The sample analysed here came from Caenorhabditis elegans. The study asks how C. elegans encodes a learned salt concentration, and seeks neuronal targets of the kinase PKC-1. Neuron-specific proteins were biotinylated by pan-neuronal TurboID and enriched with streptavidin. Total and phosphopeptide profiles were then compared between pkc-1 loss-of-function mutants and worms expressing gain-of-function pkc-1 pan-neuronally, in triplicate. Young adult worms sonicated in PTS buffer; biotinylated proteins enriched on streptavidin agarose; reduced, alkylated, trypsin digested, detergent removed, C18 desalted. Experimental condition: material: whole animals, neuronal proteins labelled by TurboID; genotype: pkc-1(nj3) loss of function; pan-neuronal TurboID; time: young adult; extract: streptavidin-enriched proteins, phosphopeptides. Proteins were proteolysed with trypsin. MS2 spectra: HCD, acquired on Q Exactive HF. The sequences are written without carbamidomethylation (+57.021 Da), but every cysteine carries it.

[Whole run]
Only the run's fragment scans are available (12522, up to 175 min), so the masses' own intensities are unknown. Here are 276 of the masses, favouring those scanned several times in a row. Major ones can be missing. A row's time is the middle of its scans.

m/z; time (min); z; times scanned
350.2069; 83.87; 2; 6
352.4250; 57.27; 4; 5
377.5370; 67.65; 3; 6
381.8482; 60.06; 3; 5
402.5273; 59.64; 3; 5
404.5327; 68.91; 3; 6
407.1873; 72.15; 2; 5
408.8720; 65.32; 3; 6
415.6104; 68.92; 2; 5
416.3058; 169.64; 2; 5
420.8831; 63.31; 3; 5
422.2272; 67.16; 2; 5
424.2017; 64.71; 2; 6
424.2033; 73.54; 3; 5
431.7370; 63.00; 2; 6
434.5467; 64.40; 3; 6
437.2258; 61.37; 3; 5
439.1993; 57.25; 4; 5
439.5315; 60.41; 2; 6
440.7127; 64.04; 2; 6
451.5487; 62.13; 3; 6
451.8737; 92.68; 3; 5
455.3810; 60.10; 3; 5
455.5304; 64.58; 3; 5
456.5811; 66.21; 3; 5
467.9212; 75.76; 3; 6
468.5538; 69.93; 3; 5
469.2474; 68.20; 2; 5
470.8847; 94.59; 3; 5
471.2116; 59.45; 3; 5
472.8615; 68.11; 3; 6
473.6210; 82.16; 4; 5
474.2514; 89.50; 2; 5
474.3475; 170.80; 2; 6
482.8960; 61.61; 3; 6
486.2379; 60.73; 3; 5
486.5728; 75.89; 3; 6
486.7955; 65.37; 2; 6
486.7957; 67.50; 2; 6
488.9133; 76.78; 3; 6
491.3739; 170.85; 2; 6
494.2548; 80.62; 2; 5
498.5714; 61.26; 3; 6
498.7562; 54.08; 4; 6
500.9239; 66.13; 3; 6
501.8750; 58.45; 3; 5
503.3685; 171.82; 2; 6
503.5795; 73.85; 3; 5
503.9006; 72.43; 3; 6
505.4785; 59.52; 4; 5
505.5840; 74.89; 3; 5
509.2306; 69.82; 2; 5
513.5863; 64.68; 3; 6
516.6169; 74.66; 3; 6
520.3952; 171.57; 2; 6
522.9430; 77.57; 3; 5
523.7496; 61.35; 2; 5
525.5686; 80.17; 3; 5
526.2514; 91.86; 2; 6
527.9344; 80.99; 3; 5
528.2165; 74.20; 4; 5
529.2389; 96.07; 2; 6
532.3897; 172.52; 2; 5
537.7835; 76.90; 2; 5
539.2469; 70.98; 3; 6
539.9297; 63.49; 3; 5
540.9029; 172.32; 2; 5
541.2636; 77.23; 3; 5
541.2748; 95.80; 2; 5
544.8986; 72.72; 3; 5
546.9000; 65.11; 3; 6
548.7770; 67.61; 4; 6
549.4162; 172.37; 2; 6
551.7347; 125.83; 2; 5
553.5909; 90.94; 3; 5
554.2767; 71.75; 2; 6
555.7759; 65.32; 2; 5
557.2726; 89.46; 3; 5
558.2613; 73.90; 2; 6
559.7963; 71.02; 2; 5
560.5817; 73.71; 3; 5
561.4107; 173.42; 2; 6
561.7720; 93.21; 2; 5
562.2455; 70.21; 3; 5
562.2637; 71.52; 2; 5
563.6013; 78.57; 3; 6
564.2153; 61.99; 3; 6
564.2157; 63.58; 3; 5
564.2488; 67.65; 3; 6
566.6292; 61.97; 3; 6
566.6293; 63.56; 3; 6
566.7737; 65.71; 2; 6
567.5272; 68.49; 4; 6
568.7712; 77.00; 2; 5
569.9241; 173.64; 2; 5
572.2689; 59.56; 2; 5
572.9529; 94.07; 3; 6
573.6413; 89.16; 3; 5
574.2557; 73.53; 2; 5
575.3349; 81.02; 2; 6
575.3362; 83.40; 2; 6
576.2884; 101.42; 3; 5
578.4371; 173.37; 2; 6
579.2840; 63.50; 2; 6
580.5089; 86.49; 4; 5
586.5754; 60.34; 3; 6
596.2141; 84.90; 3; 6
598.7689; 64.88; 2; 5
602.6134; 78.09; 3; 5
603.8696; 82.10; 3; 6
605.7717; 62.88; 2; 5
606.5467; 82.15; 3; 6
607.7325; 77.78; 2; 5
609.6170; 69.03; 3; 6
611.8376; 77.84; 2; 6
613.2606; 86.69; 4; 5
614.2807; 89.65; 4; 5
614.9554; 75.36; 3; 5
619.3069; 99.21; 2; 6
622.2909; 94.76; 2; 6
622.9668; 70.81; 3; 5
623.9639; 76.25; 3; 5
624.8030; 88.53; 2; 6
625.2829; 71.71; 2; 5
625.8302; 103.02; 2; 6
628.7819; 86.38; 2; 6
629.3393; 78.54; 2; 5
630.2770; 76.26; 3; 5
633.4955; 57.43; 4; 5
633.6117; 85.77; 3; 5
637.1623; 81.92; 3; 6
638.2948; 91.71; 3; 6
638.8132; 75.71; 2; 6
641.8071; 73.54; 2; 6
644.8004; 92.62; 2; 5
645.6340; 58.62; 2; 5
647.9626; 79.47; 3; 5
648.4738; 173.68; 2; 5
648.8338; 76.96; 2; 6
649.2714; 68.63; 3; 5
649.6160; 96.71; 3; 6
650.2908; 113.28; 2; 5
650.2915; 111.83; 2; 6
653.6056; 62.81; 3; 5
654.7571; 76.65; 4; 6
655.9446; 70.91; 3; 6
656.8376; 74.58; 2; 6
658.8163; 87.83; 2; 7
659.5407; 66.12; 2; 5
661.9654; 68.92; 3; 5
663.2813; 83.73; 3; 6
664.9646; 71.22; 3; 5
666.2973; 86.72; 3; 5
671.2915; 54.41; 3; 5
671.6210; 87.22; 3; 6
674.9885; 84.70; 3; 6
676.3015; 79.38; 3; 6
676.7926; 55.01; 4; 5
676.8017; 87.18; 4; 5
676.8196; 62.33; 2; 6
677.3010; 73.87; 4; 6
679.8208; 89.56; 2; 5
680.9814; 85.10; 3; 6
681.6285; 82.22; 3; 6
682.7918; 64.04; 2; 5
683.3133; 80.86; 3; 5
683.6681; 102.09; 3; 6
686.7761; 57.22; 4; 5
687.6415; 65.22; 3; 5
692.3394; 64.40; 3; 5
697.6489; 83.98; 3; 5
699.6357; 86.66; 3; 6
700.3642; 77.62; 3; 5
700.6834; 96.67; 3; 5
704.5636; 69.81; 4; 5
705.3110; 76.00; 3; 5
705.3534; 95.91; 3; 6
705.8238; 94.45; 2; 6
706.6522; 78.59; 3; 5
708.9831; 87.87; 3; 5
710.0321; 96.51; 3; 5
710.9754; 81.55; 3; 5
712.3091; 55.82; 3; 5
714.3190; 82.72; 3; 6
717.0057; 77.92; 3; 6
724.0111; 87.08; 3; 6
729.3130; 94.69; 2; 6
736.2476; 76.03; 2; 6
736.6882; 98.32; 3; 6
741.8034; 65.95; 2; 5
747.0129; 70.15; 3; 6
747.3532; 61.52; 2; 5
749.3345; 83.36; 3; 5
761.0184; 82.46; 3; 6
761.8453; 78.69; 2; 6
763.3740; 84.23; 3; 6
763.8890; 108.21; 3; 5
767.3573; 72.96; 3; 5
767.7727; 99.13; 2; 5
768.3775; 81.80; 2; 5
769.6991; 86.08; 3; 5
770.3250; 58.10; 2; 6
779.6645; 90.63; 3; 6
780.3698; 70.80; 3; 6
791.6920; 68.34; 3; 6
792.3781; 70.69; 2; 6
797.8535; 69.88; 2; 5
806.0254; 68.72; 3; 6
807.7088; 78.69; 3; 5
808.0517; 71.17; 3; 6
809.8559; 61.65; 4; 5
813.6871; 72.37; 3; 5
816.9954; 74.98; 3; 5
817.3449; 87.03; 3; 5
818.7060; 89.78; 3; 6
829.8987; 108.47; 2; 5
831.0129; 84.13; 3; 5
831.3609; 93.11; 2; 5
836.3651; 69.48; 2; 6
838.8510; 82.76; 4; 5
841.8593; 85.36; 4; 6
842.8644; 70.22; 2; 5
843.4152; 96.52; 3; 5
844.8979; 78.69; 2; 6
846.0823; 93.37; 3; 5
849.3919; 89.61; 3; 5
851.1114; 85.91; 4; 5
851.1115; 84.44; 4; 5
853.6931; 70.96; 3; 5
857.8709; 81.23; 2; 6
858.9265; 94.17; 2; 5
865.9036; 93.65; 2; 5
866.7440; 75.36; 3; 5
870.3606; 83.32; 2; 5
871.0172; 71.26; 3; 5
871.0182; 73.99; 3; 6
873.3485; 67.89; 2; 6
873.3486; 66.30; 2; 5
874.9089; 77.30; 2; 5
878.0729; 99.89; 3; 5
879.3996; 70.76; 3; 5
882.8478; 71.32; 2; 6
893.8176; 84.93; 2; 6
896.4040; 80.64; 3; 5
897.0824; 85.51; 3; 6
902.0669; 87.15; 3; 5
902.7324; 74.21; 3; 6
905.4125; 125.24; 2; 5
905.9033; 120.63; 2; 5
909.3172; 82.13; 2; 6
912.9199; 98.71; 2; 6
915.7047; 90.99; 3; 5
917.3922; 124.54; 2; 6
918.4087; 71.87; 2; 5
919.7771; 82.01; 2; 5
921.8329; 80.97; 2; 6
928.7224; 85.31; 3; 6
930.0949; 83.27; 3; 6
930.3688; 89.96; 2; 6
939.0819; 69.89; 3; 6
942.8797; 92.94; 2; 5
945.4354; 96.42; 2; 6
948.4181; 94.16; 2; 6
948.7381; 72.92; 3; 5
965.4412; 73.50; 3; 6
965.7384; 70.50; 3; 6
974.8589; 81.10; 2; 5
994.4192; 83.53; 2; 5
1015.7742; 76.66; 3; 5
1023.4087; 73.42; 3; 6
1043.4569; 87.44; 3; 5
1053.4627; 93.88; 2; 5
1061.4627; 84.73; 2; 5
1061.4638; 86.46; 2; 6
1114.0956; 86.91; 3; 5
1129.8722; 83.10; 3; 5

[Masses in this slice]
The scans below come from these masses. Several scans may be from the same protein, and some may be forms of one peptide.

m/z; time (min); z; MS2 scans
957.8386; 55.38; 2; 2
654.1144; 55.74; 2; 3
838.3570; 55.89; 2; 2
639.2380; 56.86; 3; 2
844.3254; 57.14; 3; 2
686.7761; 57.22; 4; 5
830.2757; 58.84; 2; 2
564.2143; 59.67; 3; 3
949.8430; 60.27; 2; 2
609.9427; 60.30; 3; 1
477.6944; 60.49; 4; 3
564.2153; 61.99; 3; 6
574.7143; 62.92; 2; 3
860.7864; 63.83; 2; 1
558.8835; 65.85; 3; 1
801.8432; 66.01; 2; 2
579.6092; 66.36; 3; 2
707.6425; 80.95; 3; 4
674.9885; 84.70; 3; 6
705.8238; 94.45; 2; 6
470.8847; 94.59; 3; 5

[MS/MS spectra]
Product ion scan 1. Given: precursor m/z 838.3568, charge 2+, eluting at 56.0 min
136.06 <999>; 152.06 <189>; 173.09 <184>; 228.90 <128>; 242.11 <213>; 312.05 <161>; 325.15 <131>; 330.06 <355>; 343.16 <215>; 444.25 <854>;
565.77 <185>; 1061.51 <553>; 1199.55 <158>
Hits:
- ATSTSS[Phospho]PSSSTSAPAEK (confidence 0.55)
- ATS[Phospho]TSSPSSSTSAPAEK (confidence 0.30)
The doubt is over which residue is modified.
Source protein: Probable arginine--tRNA ligase, cytoplasmic (rars-1, Q19825), if the peptide is right
Labelled peaks (first sequence): {"b2": 173.09, "b3-H2O": 242.11, "b4-H2O": 343.16, "y4": 444.25, "y12-H3PO4^2": 565.77, "y11": 1061.51}

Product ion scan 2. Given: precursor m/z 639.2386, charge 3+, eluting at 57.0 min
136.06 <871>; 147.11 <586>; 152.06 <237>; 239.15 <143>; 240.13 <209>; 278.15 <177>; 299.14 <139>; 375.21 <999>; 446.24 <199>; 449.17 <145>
Hits:
- QKADGDDS[Phospho]DDDNNAPMK (confidence 0.90)
Source protein: 26S rRNA (cytosine-C(5))-methyltransferase nsun-1 (nsun-1, Q9TYV5)
Labelled peaks: {"y1": 147.11, "b2-H2O": 239.15, "b2-NH3": 240.13, "y2": 278.15, "b6-H2O^2": 299.14, "y3": 375.21, "y4": 446.24}

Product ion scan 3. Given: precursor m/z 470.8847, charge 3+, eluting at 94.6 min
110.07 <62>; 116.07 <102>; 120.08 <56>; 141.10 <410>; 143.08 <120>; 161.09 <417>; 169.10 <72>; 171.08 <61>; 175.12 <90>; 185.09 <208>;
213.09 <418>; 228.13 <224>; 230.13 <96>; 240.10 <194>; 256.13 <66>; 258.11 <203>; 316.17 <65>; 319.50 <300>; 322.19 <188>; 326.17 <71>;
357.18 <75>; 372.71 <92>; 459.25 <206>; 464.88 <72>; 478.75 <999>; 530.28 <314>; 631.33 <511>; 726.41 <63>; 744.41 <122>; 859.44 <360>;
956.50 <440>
Hits:
- TS[Phospho]SVPDLTAHFR (confidence 0.75)
- T[Phospho]SSVPDLTAHFR (confidence 0.15)
- TSS[Phospho]VPDLTAHFR (confidence 0.05)
The doubt is over which residue is modified.
Source protein: Uncharacterized protein (CELE_R13H4.2, A5Z2W3)
Labelled peaks (first sequence): {"immonium H": 110.07, "immonium F": 120.08, "b2-H3PO4": 171.08, "y1": 175.12, "internal PD-CO": 185.09, "internal PD": 213.09, "y3^2": 230.13, "b3-H3PO4": 258.11, "y5^2": 316.17, "y2": 322.19, "internal PDL": 326.17, "b4-H3PO4": 357.18, "y6^2": 372.71, "y3": 459.25, "p-H2O^3": 464.88, "y8^2": 478.75, "y4": 530.28, "y5": 631.33, "y6-H2O": 726.41, "y6": 744.41, "y7": 859.44, "y8": 956.50}

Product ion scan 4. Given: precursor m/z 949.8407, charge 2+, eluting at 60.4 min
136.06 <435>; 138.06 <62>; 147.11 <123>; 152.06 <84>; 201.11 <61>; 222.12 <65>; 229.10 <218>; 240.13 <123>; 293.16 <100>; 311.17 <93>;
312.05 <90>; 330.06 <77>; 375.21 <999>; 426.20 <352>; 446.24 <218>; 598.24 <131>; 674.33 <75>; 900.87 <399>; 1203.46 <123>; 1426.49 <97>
Against scan 2, the neutral mass is about 17.03 Da lighter. Recurring here: scan 2's y1, y3 and y4.
Hits:
- [Gln->pyro-Glu]-QKADGDDS[Phospho]DDDNNAPMK (confidence 0.99)
Source protein: 26S rRNA (cytosine-C(5))-methyltransferase nsun-1 (nsun-1, Q9TYV5)
Labelled peaks: {"y1": 147.11, "internal PM-CO": 201.11, "b2-H2O": 222.12, "internal PM": 229.10, "b2": 240.13, "b3-H2O": 293.16, "b3": 311.17, "y3": 375.21, "b4": 426.20, "y4": 446.24, "b6": 598.24, "y6": 674.33, "y11-H3PO4": 1203.46, "b14-H3PO4": 1426.49}

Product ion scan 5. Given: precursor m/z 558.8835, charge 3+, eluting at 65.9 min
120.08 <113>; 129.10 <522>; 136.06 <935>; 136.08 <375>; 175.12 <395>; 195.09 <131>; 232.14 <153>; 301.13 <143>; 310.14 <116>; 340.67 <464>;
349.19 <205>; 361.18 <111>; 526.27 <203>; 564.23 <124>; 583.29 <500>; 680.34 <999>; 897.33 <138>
Hits:
- YHGHS[Phospho]MSDPGTSYR (confidence 0.55)
- YHGHSMS[Phospho]DPGTSYR (confidence 0.30)
The doubt is over which residue is modified.
Source protein: Probable pyruvate dehydrogenase E1 component subunit alpha, mitochondrial (pdha-1, P52899)
Labelled peaks (first sequence): {"immonium Y": 136.08, "y1": 175.12, "internal HG": 195.09, "b2": 301.13, "y6^2": 340.67, "y4": 526.27, "b5-H3PO4": 564.23, "y5": 583.29, "y6": 680.34, "b8-H3PO4": 897.33}

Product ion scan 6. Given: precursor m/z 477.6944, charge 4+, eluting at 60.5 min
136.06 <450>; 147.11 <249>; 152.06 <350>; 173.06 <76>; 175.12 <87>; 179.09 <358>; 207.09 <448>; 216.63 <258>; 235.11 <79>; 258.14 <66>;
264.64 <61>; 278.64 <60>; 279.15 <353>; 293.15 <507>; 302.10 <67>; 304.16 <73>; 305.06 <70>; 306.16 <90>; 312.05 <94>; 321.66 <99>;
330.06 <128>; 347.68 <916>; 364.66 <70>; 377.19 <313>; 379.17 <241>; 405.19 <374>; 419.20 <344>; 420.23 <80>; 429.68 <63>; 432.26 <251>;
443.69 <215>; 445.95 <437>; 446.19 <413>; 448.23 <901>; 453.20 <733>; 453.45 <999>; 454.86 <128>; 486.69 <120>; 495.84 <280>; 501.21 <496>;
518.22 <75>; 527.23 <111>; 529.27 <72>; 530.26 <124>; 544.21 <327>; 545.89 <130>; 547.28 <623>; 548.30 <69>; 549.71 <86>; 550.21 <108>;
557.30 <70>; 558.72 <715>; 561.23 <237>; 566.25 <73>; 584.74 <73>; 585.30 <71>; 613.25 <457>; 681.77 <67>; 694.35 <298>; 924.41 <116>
Hits:
- S[Phospho]HVAAHGDEDDFDREK (confidence 0.99)
Source protein: Cysteine protease atg-4.2 (atg-4.2, Q9U1N6)
Labelled peaks: {"y1": 147.11, "internal GD": 173.06, "b2-H3PO4": 207.09, "y3^2": 216.63, "y2-H2O": 258.14, "b6-H3PO4^2": 293.15, "internal GDE": 302.10, "b2": 305.06, "b3-H3PO4": 306.16, "b7-H3PO4^2": 321.66, "y5^2": 347.68, "b4-H3PO4": 377.19, "b8-H3PO4^2": 379.17, "y6^2": 405.19, "internal FDR": 419.20, "y3": 432.26, "b9-H3PO4^2": 443.69, "b5-H3PO4": 448.23, "p-H3PO4^4": 453.20, "p-H3PO4^4 M+1": 453.45, "y11^3": 454.86, "b10-H3PO4^2": 501.21, "y8-H2O^2": 518.22, "y8^2": 527.23, "y4-H2O": 529.27, "y4-NH3": 530.26, "y4": 547.28, "b11-H3PO4^2": 558.72, "y9^2": 584.74, "y10^2": 613.25, "y5": 694.35, "y7": 924.41}

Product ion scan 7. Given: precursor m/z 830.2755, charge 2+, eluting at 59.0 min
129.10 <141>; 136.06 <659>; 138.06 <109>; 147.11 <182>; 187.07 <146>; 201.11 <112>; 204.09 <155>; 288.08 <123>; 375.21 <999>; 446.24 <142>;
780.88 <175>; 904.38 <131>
Against scan 2, this peptide measures about 256.16 Da lighter. Recurring here: that scan's y1, y3 and y4.
Hits:
- ADGDDS[Phospho]DDDNNAPMK (confidence 0.90)
Source protein: 26S rRNA (cytosine-C(5))-methyltransferase nsun-1 (nsun-1, Q9TYV5)
Labelled peaks: {"y1-H2O": 129.10, "y1": 147.11, "b2": 187.07, "internal DGD": 288.08, "y3": 375.21, "y4": 446.24, "y8": 904.38}

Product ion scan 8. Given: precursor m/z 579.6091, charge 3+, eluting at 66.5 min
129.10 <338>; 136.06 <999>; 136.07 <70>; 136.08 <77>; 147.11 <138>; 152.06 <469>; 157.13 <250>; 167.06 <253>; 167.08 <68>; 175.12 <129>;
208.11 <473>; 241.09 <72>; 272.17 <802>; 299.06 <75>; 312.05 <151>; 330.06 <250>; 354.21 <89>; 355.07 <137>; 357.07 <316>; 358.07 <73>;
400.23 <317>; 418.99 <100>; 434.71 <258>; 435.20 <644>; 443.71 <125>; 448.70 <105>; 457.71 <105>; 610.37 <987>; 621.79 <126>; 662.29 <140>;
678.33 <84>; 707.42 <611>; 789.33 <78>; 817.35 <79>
Hits:
- QAAHAAESS[Phospho]PPPIPQR (confidence 0.60)
- QAAHAAES[Phospho]SPPPIPQR (confidence 0.30)
The doubt is over which residue is modified.
Source protein: Coiled-coil and C2 domain-containing protein 1-like (ccct-1, Q9U2M8)
Labelled peaks (first sequence): {"y1": 175.12, "y6^2": 354.21, "y3": 400.23, "y5": 610.37, "b7-NH3": 662.29, "y6": 707.42}

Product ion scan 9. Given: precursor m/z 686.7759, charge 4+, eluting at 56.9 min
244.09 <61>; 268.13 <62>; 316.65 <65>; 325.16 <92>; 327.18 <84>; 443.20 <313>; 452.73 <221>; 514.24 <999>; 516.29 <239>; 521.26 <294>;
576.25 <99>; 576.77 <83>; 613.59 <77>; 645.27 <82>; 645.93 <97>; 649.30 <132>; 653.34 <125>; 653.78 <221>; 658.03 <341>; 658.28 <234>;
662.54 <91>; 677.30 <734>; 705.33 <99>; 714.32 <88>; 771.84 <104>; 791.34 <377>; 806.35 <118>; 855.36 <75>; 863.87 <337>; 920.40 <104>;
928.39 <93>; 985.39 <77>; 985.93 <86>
Hits:
- GRGGDAYNEDS[Phospho]DEEQHGGHHGQGVR (confidence 0.99)
Source protein: DNaJ domain (Prokaryotic heat shock protein) (dnj-19, O16303)
Labelled peaks: {"internal NE": 244.09, "y6^2": 327.18, "b5": 443.20, "y9^2": 452.73, "b6": 514.24, "y5": 516.29, "y10^2": 521.26, "y11-NH3^2": 576.77, "a7": 649.30, "y6": 653.34, "b7": 677.30, "y13-H2O^2": 705.33, "y13^2": 714.32, "y14^2": 771.84, "b8": 791.34, "y15-H3PO4^2": 806.35, "y16-H3PO4^2": 863.87, "b9": 920.40, "y17-H3PO4^2": 928.39, "y18-H3PO4^2": 985.39}

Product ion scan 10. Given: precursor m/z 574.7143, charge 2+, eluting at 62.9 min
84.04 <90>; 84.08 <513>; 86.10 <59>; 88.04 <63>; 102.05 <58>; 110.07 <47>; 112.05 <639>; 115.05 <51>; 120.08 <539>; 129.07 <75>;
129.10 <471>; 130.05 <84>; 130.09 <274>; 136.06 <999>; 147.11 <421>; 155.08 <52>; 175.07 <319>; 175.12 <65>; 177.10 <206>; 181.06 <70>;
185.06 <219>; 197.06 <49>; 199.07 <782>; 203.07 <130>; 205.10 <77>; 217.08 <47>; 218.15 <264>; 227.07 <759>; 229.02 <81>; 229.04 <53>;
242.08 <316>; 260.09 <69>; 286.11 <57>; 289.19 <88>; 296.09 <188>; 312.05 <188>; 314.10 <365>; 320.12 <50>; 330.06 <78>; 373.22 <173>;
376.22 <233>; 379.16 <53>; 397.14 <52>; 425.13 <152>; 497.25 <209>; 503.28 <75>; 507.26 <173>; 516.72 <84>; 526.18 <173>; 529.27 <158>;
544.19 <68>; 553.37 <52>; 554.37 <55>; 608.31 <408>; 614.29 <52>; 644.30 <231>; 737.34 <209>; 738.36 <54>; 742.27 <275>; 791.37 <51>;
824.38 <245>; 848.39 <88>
Hits:
- [Acetyl]-S[Phospho]DSETMSAAK (confidence 0.98)
Source protein: Uncharacterized protein ZK1307.1 (ZK1307.1, Q09359)
Labelled peaks: {"immonium E-H2O": 84.04, "immonium K-NH3": 84.08, "immonium D": 88.04, "immonium E": 102.05, "y1-H2O": 129.10, "y1-NH3": 130.09, "y1": 147.11, "y2": 218.15, "b2-H3PO4": 227.07, "y3": 289.19, "b3-H3PO4": 314.10, "y4": 376.22, "y5": 507.26, "b5-H3PO4": 544.19, "y6": 608.31, "y7": 737.34, "y8": 824.38}

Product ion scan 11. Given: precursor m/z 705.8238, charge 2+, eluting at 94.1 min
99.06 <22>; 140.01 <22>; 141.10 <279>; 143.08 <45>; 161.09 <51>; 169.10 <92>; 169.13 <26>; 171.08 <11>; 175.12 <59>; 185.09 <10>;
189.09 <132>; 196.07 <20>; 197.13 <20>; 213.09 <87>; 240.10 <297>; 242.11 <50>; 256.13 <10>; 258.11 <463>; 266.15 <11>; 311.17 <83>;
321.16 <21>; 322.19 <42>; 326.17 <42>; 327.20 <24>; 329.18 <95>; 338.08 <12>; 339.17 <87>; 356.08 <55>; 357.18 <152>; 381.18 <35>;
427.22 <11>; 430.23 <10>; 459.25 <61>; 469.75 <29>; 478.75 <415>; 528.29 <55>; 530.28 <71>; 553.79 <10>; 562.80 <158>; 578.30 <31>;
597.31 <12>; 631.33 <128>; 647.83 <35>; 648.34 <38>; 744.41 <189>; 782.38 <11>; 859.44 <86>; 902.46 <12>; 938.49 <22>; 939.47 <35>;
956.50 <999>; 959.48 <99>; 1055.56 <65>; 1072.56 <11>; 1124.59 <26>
Hits:
- TSS[Phospho]VPDLTAHFR (confidence 0.99)
Source protein: Uncharacterized protein (CELE_R13H4.2, A5Z2W3)
Labelled peaks: {"a2": 161.09, "internal VP-CO": 169.13, "b2-H2O": 171.08, "y1": 175.12, "internal PD-CO": 185.09, "b2": 189.09, "internal VP": 197.13, "internal PD": 213.09, "b3-H3PO4": 258.11, "y2": 322.19, "internal PDL": 326.17, "b3-H2O": 338.08, "b3": 356.08, "b4-H3PO4": 357.18, "internal PDLT": 427.22, "y7^2": 430.23, "y3": 459.25, "y8-H2O^2": 469.75, "y8^2": 478.75, "y9^2": 528.29, "y4": 530.28, "y10-H3PO4^2": 562.80, "y5": 631.33, "y6": 744.41, "y7": 859.44, "y8-H2O": 938.49, "y8-NH3": 939.47, "y8": 956.50, "y9": 1055.56, "y10-H3PO4": 1124.59}

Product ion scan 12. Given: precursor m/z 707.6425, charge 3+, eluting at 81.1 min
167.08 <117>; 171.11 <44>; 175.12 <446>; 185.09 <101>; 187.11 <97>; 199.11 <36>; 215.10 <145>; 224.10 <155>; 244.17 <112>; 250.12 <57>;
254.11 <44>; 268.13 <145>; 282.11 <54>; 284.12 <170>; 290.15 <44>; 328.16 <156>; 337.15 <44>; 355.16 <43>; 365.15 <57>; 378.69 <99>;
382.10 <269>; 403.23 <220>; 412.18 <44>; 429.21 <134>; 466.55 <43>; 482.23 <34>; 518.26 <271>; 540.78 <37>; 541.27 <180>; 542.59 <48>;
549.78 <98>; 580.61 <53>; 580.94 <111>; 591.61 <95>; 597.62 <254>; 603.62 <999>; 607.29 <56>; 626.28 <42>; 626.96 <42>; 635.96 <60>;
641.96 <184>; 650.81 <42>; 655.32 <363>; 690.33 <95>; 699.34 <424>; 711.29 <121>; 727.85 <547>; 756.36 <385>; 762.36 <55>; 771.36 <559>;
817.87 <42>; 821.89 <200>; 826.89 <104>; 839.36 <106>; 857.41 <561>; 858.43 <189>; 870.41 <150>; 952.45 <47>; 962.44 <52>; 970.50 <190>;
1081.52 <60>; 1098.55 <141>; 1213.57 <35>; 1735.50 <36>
Hits:
- VDS[Phospho]PTSGPSDQLTTHDLDR (confidence 0.99)
Source protein: Serine/threonine-protein phosphatase 4 catalytic subunit 1 (pph-4.1, Q9XW79)
Labelled peaks: {"internal PS-H2O": 167.08, "internal PT-CO": 171.11, "y1": 175.12, "internal PS": 185.09, "a2": 187.11, "internal PT": 199.11, "b2": 215.10, "b3-H3PO4": 284.12, "y2": 290.15, "y5^2": 328.16, "y6^2": 378.69, "b3": 382.10, "y3": 403.23, "y7^2": 429.21, "b5-H3PO4": 482.23, "y4": 518.26, "y9-H2O^2": 540.78, "y9-NH3^2": 541.27, "y9^2": 549.78, "y16^3": 580.61, "y10^2": 607.29, "b7-H3PO4": 626.28, "y11^2": 650.81, "y5": 655.32, "y12-H2O^2": 690.33, "y12^2": 699.34, "y13^2": 727.85, "y6": 756.36, "y14-H2O^2": 762.36, "y14^2": 771.36, "y15^2": 821.89, "y7": 857.41, "y16^2": 870.41, "y18-H3PO4^2": 962.44, "y8": 970.50, "y9-NH3": 1081.52, "y9": 1098.55, "y10": 1213.57}

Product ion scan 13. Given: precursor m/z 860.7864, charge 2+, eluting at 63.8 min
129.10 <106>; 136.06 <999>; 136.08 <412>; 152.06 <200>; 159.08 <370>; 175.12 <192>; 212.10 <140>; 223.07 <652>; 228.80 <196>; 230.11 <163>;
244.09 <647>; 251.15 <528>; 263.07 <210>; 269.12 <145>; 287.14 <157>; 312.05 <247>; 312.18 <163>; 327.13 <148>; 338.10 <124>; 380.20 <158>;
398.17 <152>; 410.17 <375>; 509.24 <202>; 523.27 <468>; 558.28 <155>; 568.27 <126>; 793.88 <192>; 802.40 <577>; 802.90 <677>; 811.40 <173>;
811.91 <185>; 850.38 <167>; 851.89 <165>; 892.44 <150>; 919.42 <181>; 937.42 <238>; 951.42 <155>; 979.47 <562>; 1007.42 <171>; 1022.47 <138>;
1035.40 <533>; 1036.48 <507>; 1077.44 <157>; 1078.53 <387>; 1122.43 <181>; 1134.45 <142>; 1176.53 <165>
Hits:
- IHEAS[Phospho]EDNEDYDM[Oxidation]G (confidence 0.90)
Source protein: Serine/threonine-protein kinase akt-1 (akt-1, Q17941)
Labelled peaks: {"immonium Y": 136.08, "y2-CH4SO": 159.08, "y2": 223.07, "b2": 251.15, "y3": 338.10, "b3": 380.20, "b9-H3PO4": 1007.42, "b10-H3PO4": 1122.43}

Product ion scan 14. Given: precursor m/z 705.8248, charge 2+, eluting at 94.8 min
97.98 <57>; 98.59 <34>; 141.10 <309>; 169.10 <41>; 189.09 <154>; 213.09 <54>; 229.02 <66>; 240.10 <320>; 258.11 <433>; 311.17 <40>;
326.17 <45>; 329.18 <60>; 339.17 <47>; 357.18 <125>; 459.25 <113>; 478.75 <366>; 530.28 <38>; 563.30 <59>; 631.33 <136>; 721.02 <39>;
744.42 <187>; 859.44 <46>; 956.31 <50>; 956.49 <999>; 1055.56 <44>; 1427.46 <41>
The same precursor as scan 11. Shared peaks include that scan's y3, y4, y5, y6, y7, y8, y8^2 and y9.
Hits:
- TSS[Phospho]VPDLTAHFR (confidence 0.95)
Source protein: Uncharacterized protein (CELE_R13H4.2, A5Z2W3)
Labelled peaks: {"b2": 189.09, "internal PD": 213.09, "b3-H3PO4": 258.11, "internal PDL": 326.17, "b4-H3PO4": 357.18, "y3": 459.25, "y8^2": 478.75, "y4": 530.28, "y5": 631.33, "y6": 744.42, "y7": 859.44, "y8": 956.49, "y9": 1055.56}

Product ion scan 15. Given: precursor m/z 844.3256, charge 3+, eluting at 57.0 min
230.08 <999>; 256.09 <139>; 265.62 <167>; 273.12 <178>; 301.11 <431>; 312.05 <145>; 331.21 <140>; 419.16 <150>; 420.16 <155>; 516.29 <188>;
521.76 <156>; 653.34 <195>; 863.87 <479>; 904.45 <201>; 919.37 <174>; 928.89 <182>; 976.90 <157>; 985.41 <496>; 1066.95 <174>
Against scan 9, the neutral mass is about 213.12 Da lighter. Recurring here: scan 9's y5 and y6. Moved by the same mass: that scan's b5 to 230.08 (b3 here), b6 to 301.11 (b4 here).
Hits:
- GGDAYNEDS[Phospho]DEEQHGGHHGQGVR (confidence 0.90)
Source protein: DNaJ domain (Prokaryotic heat shock protein) (dnj-19, O16303)
Labelled peaks: {"b3": 230.08, "a4": 273.12, "b4": 301.11, "y3": 331.21, "y5": 516.29, "y6": 653.34, "y16-H3PO4^2": 863.87, "y9": 904.45, "y18-H3PO4^2": 985.41, "y19-H3PO4^2": 1066.95}

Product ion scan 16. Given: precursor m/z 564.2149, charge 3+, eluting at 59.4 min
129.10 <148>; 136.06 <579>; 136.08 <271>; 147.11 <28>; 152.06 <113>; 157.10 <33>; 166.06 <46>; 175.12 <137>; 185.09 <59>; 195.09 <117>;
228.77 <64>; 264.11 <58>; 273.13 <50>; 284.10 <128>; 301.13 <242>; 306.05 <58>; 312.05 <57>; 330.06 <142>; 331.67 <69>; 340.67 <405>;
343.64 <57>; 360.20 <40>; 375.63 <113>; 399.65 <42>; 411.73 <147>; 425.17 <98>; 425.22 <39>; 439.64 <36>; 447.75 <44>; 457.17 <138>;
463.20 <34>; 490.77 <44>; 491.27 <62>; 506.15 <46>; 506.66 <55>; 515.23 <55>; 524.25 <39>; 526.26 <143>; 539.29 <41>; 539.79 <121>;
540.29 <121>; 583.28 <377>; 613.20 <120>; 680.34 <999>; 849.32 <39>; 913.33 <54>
Hits:
- YHGHS[Phospho]M[Oxidation]SDPGTSYR (confidence 0.55)
- YHGHSM[Oxidation]S[Phospho]DPGTSYR (confidence 0.40)
The doubt is over which residue is modified.
Source protein: Probable pyruvate dehydrogenase E1 component subunit alpha, mitochondrial (pdha-1, P52899)
Labelled peaks (first sequence): {"immonium Y": 136.08, "y1": 175.12, "internal HG": 195.09, "a2": 273.13, "b2": 301.13, "y6-H2O^2": 331.67, "y6^2": 340.67, "b7-H3PO4^2": 399.65, "y3": 425.22, "b7-H2O^2": 439.64, "b8-H3PO4^2": 457.17, "b8^2": 506.15, "b8^2 M+1": 506.66, "y4": 526.26, "y5": 583.28, "y6": 680.34, "b8-H3PO4": 913.33}

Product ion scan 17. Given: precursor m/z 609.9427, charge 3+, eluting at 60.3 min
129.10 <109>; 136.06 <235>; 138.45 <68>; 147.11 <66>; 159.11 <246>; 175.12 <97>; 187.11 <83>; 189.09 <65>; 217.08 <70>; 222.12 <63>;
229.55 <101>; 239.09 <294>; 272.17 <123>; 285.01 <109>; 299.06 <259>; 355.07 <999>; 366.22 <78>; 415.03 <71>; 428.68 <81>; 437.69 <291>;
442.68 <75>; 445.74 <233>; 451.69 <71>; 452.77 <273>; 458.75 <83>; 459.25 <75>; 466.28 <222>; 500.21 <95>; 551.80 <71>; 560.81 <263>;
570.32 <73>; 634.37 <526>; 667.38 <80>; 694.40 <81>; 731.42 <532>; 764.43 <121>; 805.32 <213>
Hits:
- SREESM[Oxidation]S[Phospho]PPPPAPPPR (confidence 0.60)
- S[Phospho]REESM[Oxidation]SPPPPAPPPR (confidence 0.15)
- SREES[Phospho]M[Oxidation]SPPPPAPPPR (confidence 0.15)
The doubt is over which residue is modified.
Source protein: Serine/threonine-protein kinase mig-15 (mig-15, Q23356)
Labelled peaks (first sequence): {"y1": 175.12, "y2": 272.17, "y7^2": 366.22, "b8-H3PO4^2": 451.69, "y4": 466.28, "b9-H3PO4^2": 500.21, "y6": 634.37, "y7": 731.42, "b7-H3PO4": 805.32}

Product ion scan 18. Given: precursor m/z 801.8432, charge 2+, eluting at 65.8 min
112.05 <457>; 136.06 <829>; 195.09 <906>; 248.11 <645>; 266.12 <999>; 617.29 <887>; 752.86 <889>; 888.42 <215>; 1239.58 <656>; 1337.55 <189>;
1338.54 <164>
Hits:
- HGAPEEALT[Phospho]PDTER (confidence 0.60)
Source protein: Cysteine protease atg-4.2 (atg-4.2, Q9U1N6), if the peptide is right
Labelled peaks: {"b2": 195.09, "b3-H2O": 248.11, "b3": 266.12, "y5": 617.29, "p-H3PO4^2": 752.86, "b9-H3PO4": 888.42, "y11-H3PO4": 1239.58, "y11": 1337.55}

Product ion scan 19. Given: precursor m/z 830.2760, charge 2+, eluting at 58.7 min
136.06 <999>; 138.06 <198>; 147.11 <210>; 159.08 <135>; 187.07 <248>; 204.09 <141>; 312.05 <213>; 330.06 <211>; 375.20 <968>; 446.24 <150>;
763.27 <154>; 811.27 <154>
The same precursor as scan 7 and at about the same time. Recurring here: that scan's b2, y1, y3 and y4.
Hits:
- ADGDDS[Phospho]DDDNNAPMK (confidence 0.90)
Source protein: 26S rRNA (cytosine-C(5))-methyltransferase nsun-1 (nsun-1, Q9TYV5)
Labelled peaks: {"y1": 147.11, "a2": 159.08, "b2": 187.07, "y3": 375.20, "y4": 446.24}

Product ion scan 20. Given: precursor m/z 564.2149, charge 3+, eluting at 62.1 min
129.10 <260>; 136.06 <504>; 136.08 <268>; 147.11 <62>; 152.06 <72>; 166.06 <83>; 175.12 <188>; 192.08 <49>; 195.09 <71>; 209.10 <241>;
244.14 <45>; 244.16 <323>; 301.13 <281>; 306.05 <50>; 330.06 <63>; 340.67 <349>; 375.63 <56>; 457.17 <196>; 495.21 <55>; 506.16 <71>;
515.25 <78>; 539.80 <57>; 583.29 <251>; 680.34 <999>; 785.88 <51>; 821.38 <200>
Hits:
- YHGHS[Phospho]M[Oxidation]SDPGTSYR (confidence 0.50)
- YHGHSM[Oxidation]S[Phospho]DPGTSYR (confidence 0.35)
The doubt is over which residue is modified.
Source protein: Probable pyruvate dehydrogenase E1 component subunit alpha, mitochondrial (pdha-1, P52899)
Labelled peaks (first sequence): {"immonium Y": 136.08, "y1": 175.12, "internal HG": 195.09, "b2": 301.13, "y6^2": 340.67, "b8-H3PO4^2": 457.17, "b4": 495.21, "b8^2": 506.16, "y5": 583.29, "y6": 680.34}

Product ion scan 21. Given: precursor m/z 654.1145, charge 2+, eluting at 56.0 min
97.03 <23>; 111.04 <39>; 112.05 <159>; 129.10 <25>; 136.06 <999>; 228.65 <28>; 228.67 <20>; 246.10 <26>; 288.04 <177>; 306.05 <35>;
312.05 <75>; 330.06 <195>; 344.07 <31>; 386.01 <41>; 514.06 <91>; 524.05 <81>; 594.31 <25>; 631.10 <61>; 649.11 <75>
Hits: no reliable match

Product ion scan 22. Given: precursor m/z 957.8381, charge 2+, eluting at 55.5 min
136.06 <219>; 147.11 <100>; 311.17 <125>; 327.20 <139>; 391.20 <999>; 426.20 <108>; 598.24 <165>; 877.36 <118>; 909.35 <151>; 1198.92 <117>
Compared with scan 4, this peptide measures about 15.99 Da heavier. Recurring here: that scan's b3, b4, b6 and y1. Moved by the same mass: scan 4's y3 to 391.20.
Hits:
- [Gln->pyro-Glu]-QKADGDDS[Phospho]DDDNNAPM[Oxidation]K (confidence 0.90)
Source protein: 26S rRNA (cytosine-C(5))-methyltransferase nsun-1 (nsun-1, Q9TYV5)
Labelled peaks: {"y1": 147.11, "b3": 311.17, "y3-CH4SO": 327.20, "y3": 391.20, "b4": 426.20, "b6": 598.24}

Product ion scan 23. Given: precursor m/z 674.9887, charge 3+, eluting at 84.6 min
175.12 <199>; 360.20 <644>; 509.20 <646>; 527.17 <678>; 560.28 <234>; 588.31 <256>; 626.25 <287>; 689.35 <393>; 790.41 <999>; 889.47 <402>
Hits:
- KES[Phospho]GTHVDTVVTTIDGQR (confidence 0.35)
- KESGT[Phospho]HVDTVVTTIDGQR (confidence 0.30)
- KESGTHVDT[Phospho]VVTTIDGQR (confidence 0.20)
The doubt is over which residue is modified.
Source protein: Isoform c of Probable 3',5'-cyclic phosphodiesterase pde-3 (pde-3, Q8I0P7-4) (or a close relative)
Labelled peaks (first sequence): {"y1": 175.12, "y3": 360.20, "b9-H2O^2": 509.20, "y5": 588.31, "y6": 689.35, "y7": 790.41, "y8": 889.47}

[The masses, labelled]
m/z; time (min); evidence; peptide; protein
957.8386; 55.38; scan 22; [Gln->pyro-Glu]-QKADGDDS[Phospho]DDDNNAPM[Oxidation]K; nsun-1
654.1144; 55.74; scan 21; unknown; -
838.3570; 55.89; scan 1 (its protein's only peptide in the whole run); ATSTSS[Phospho]PSSSTSAPAEK (uncertain); rars-1, if the peptide is right (rests on one peptide)
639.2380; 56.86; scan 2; QKADGDDS[Phospho]DDDNNAPMK; nsun-1
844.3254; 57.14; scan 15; GGDAYNEDS[Phospho]DEEQHGGHHGQGVR; dnj-19
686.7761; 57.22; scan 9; GRGGDAYNEDS[Phospho]DEEQHGGHHGQGVR; dnj-19
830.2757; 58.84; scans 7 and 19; ADGDDS[Phospho]DDDNNAPMK; nsun-1
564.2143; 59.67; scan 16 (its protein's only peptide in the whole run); YHGHS[Phospho]M[Oxidation]SDPGTSYR (site uncertain); pdha-1 (rests on one peptide)
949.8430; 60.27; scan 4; [Gln->pyro-Glu]-QKADGDDS[Phospho]DDDNNAPMK; nsun-1
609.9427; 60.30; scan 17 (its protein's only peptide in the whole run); SREESM[Oxidation]S[Phospho]PPPPAPPPR (site uncertain); mig-15 (rests on one peptide)
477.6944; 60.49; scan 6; S[Phospho]HVAAHGDEDDFDREK; atg-4.2
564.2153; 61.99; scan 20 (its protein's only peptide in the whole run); YHGHS[Phospho]M[Oxidation]SDPGTSYR (site uncertain); pdha-1 (rests on one peptide)
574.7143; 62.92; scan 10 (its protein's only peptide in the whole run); [Acetyl]-S[Phospho]DSETMSAAK; ZK1307.1 (rests on one peptide)
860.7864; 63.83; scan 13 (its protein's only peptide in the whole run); IHEAS[Phospho]EDNEDYDM[Oxidation]G; akt-1 (rests on one peptide)
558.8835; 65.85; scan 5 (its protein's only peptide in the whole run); YHGHS[Phospho]MSDPGTSYR (site uncertain); pdha-1 (rests on one peptide)
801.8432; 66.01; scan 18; HGAPEEALT[Phospho]PDTER (uncertain); atg-4.2, if the peptide is right
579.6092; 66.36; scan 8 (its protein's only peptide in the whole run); QAAHAAESS[Phospho]PPPIPQR (site uncertain); ccct-1 (rests on one peptide)
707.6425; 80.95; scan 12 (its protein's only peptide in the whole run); VDS[Phospho]PTSGPSDQLTTHDLDR; pph-4.1 (rests on one peptide)
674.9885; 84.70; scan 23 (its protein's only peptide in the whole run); KES[Phospho]GTHVDTVVTTIDGQR (site uncertain); pde-3 (or a close relative) (rests on one peptide)
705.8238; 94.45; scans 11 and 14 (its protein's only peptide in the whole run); TSS[Phospho]VPDLTAHFR; Uncharacterized protein (A5Z2W3) (rests on one peptide)
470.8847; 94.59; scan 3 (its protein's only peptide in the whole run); TS[Phospho]SVPDLTAHFR (site uncertain); Uncharacterized protein (A5Z2W3) (rests on one peptide)

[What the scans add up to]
- Scans 2, 4, 7, 19 and 22: 2 peptides of 26S rRNA (cytosine-C(5))-methyltransferase nsun-1 (nsun-1, Q9TYV5). These scans cover residues 573-589 of its 664 residues.
- Scans 9 and 15: 2 peptides of DNaJ domain (Prokaryotic heat shock protein) (dnj-19, O16303). These scans cover residues 411-435 of its 439 residues.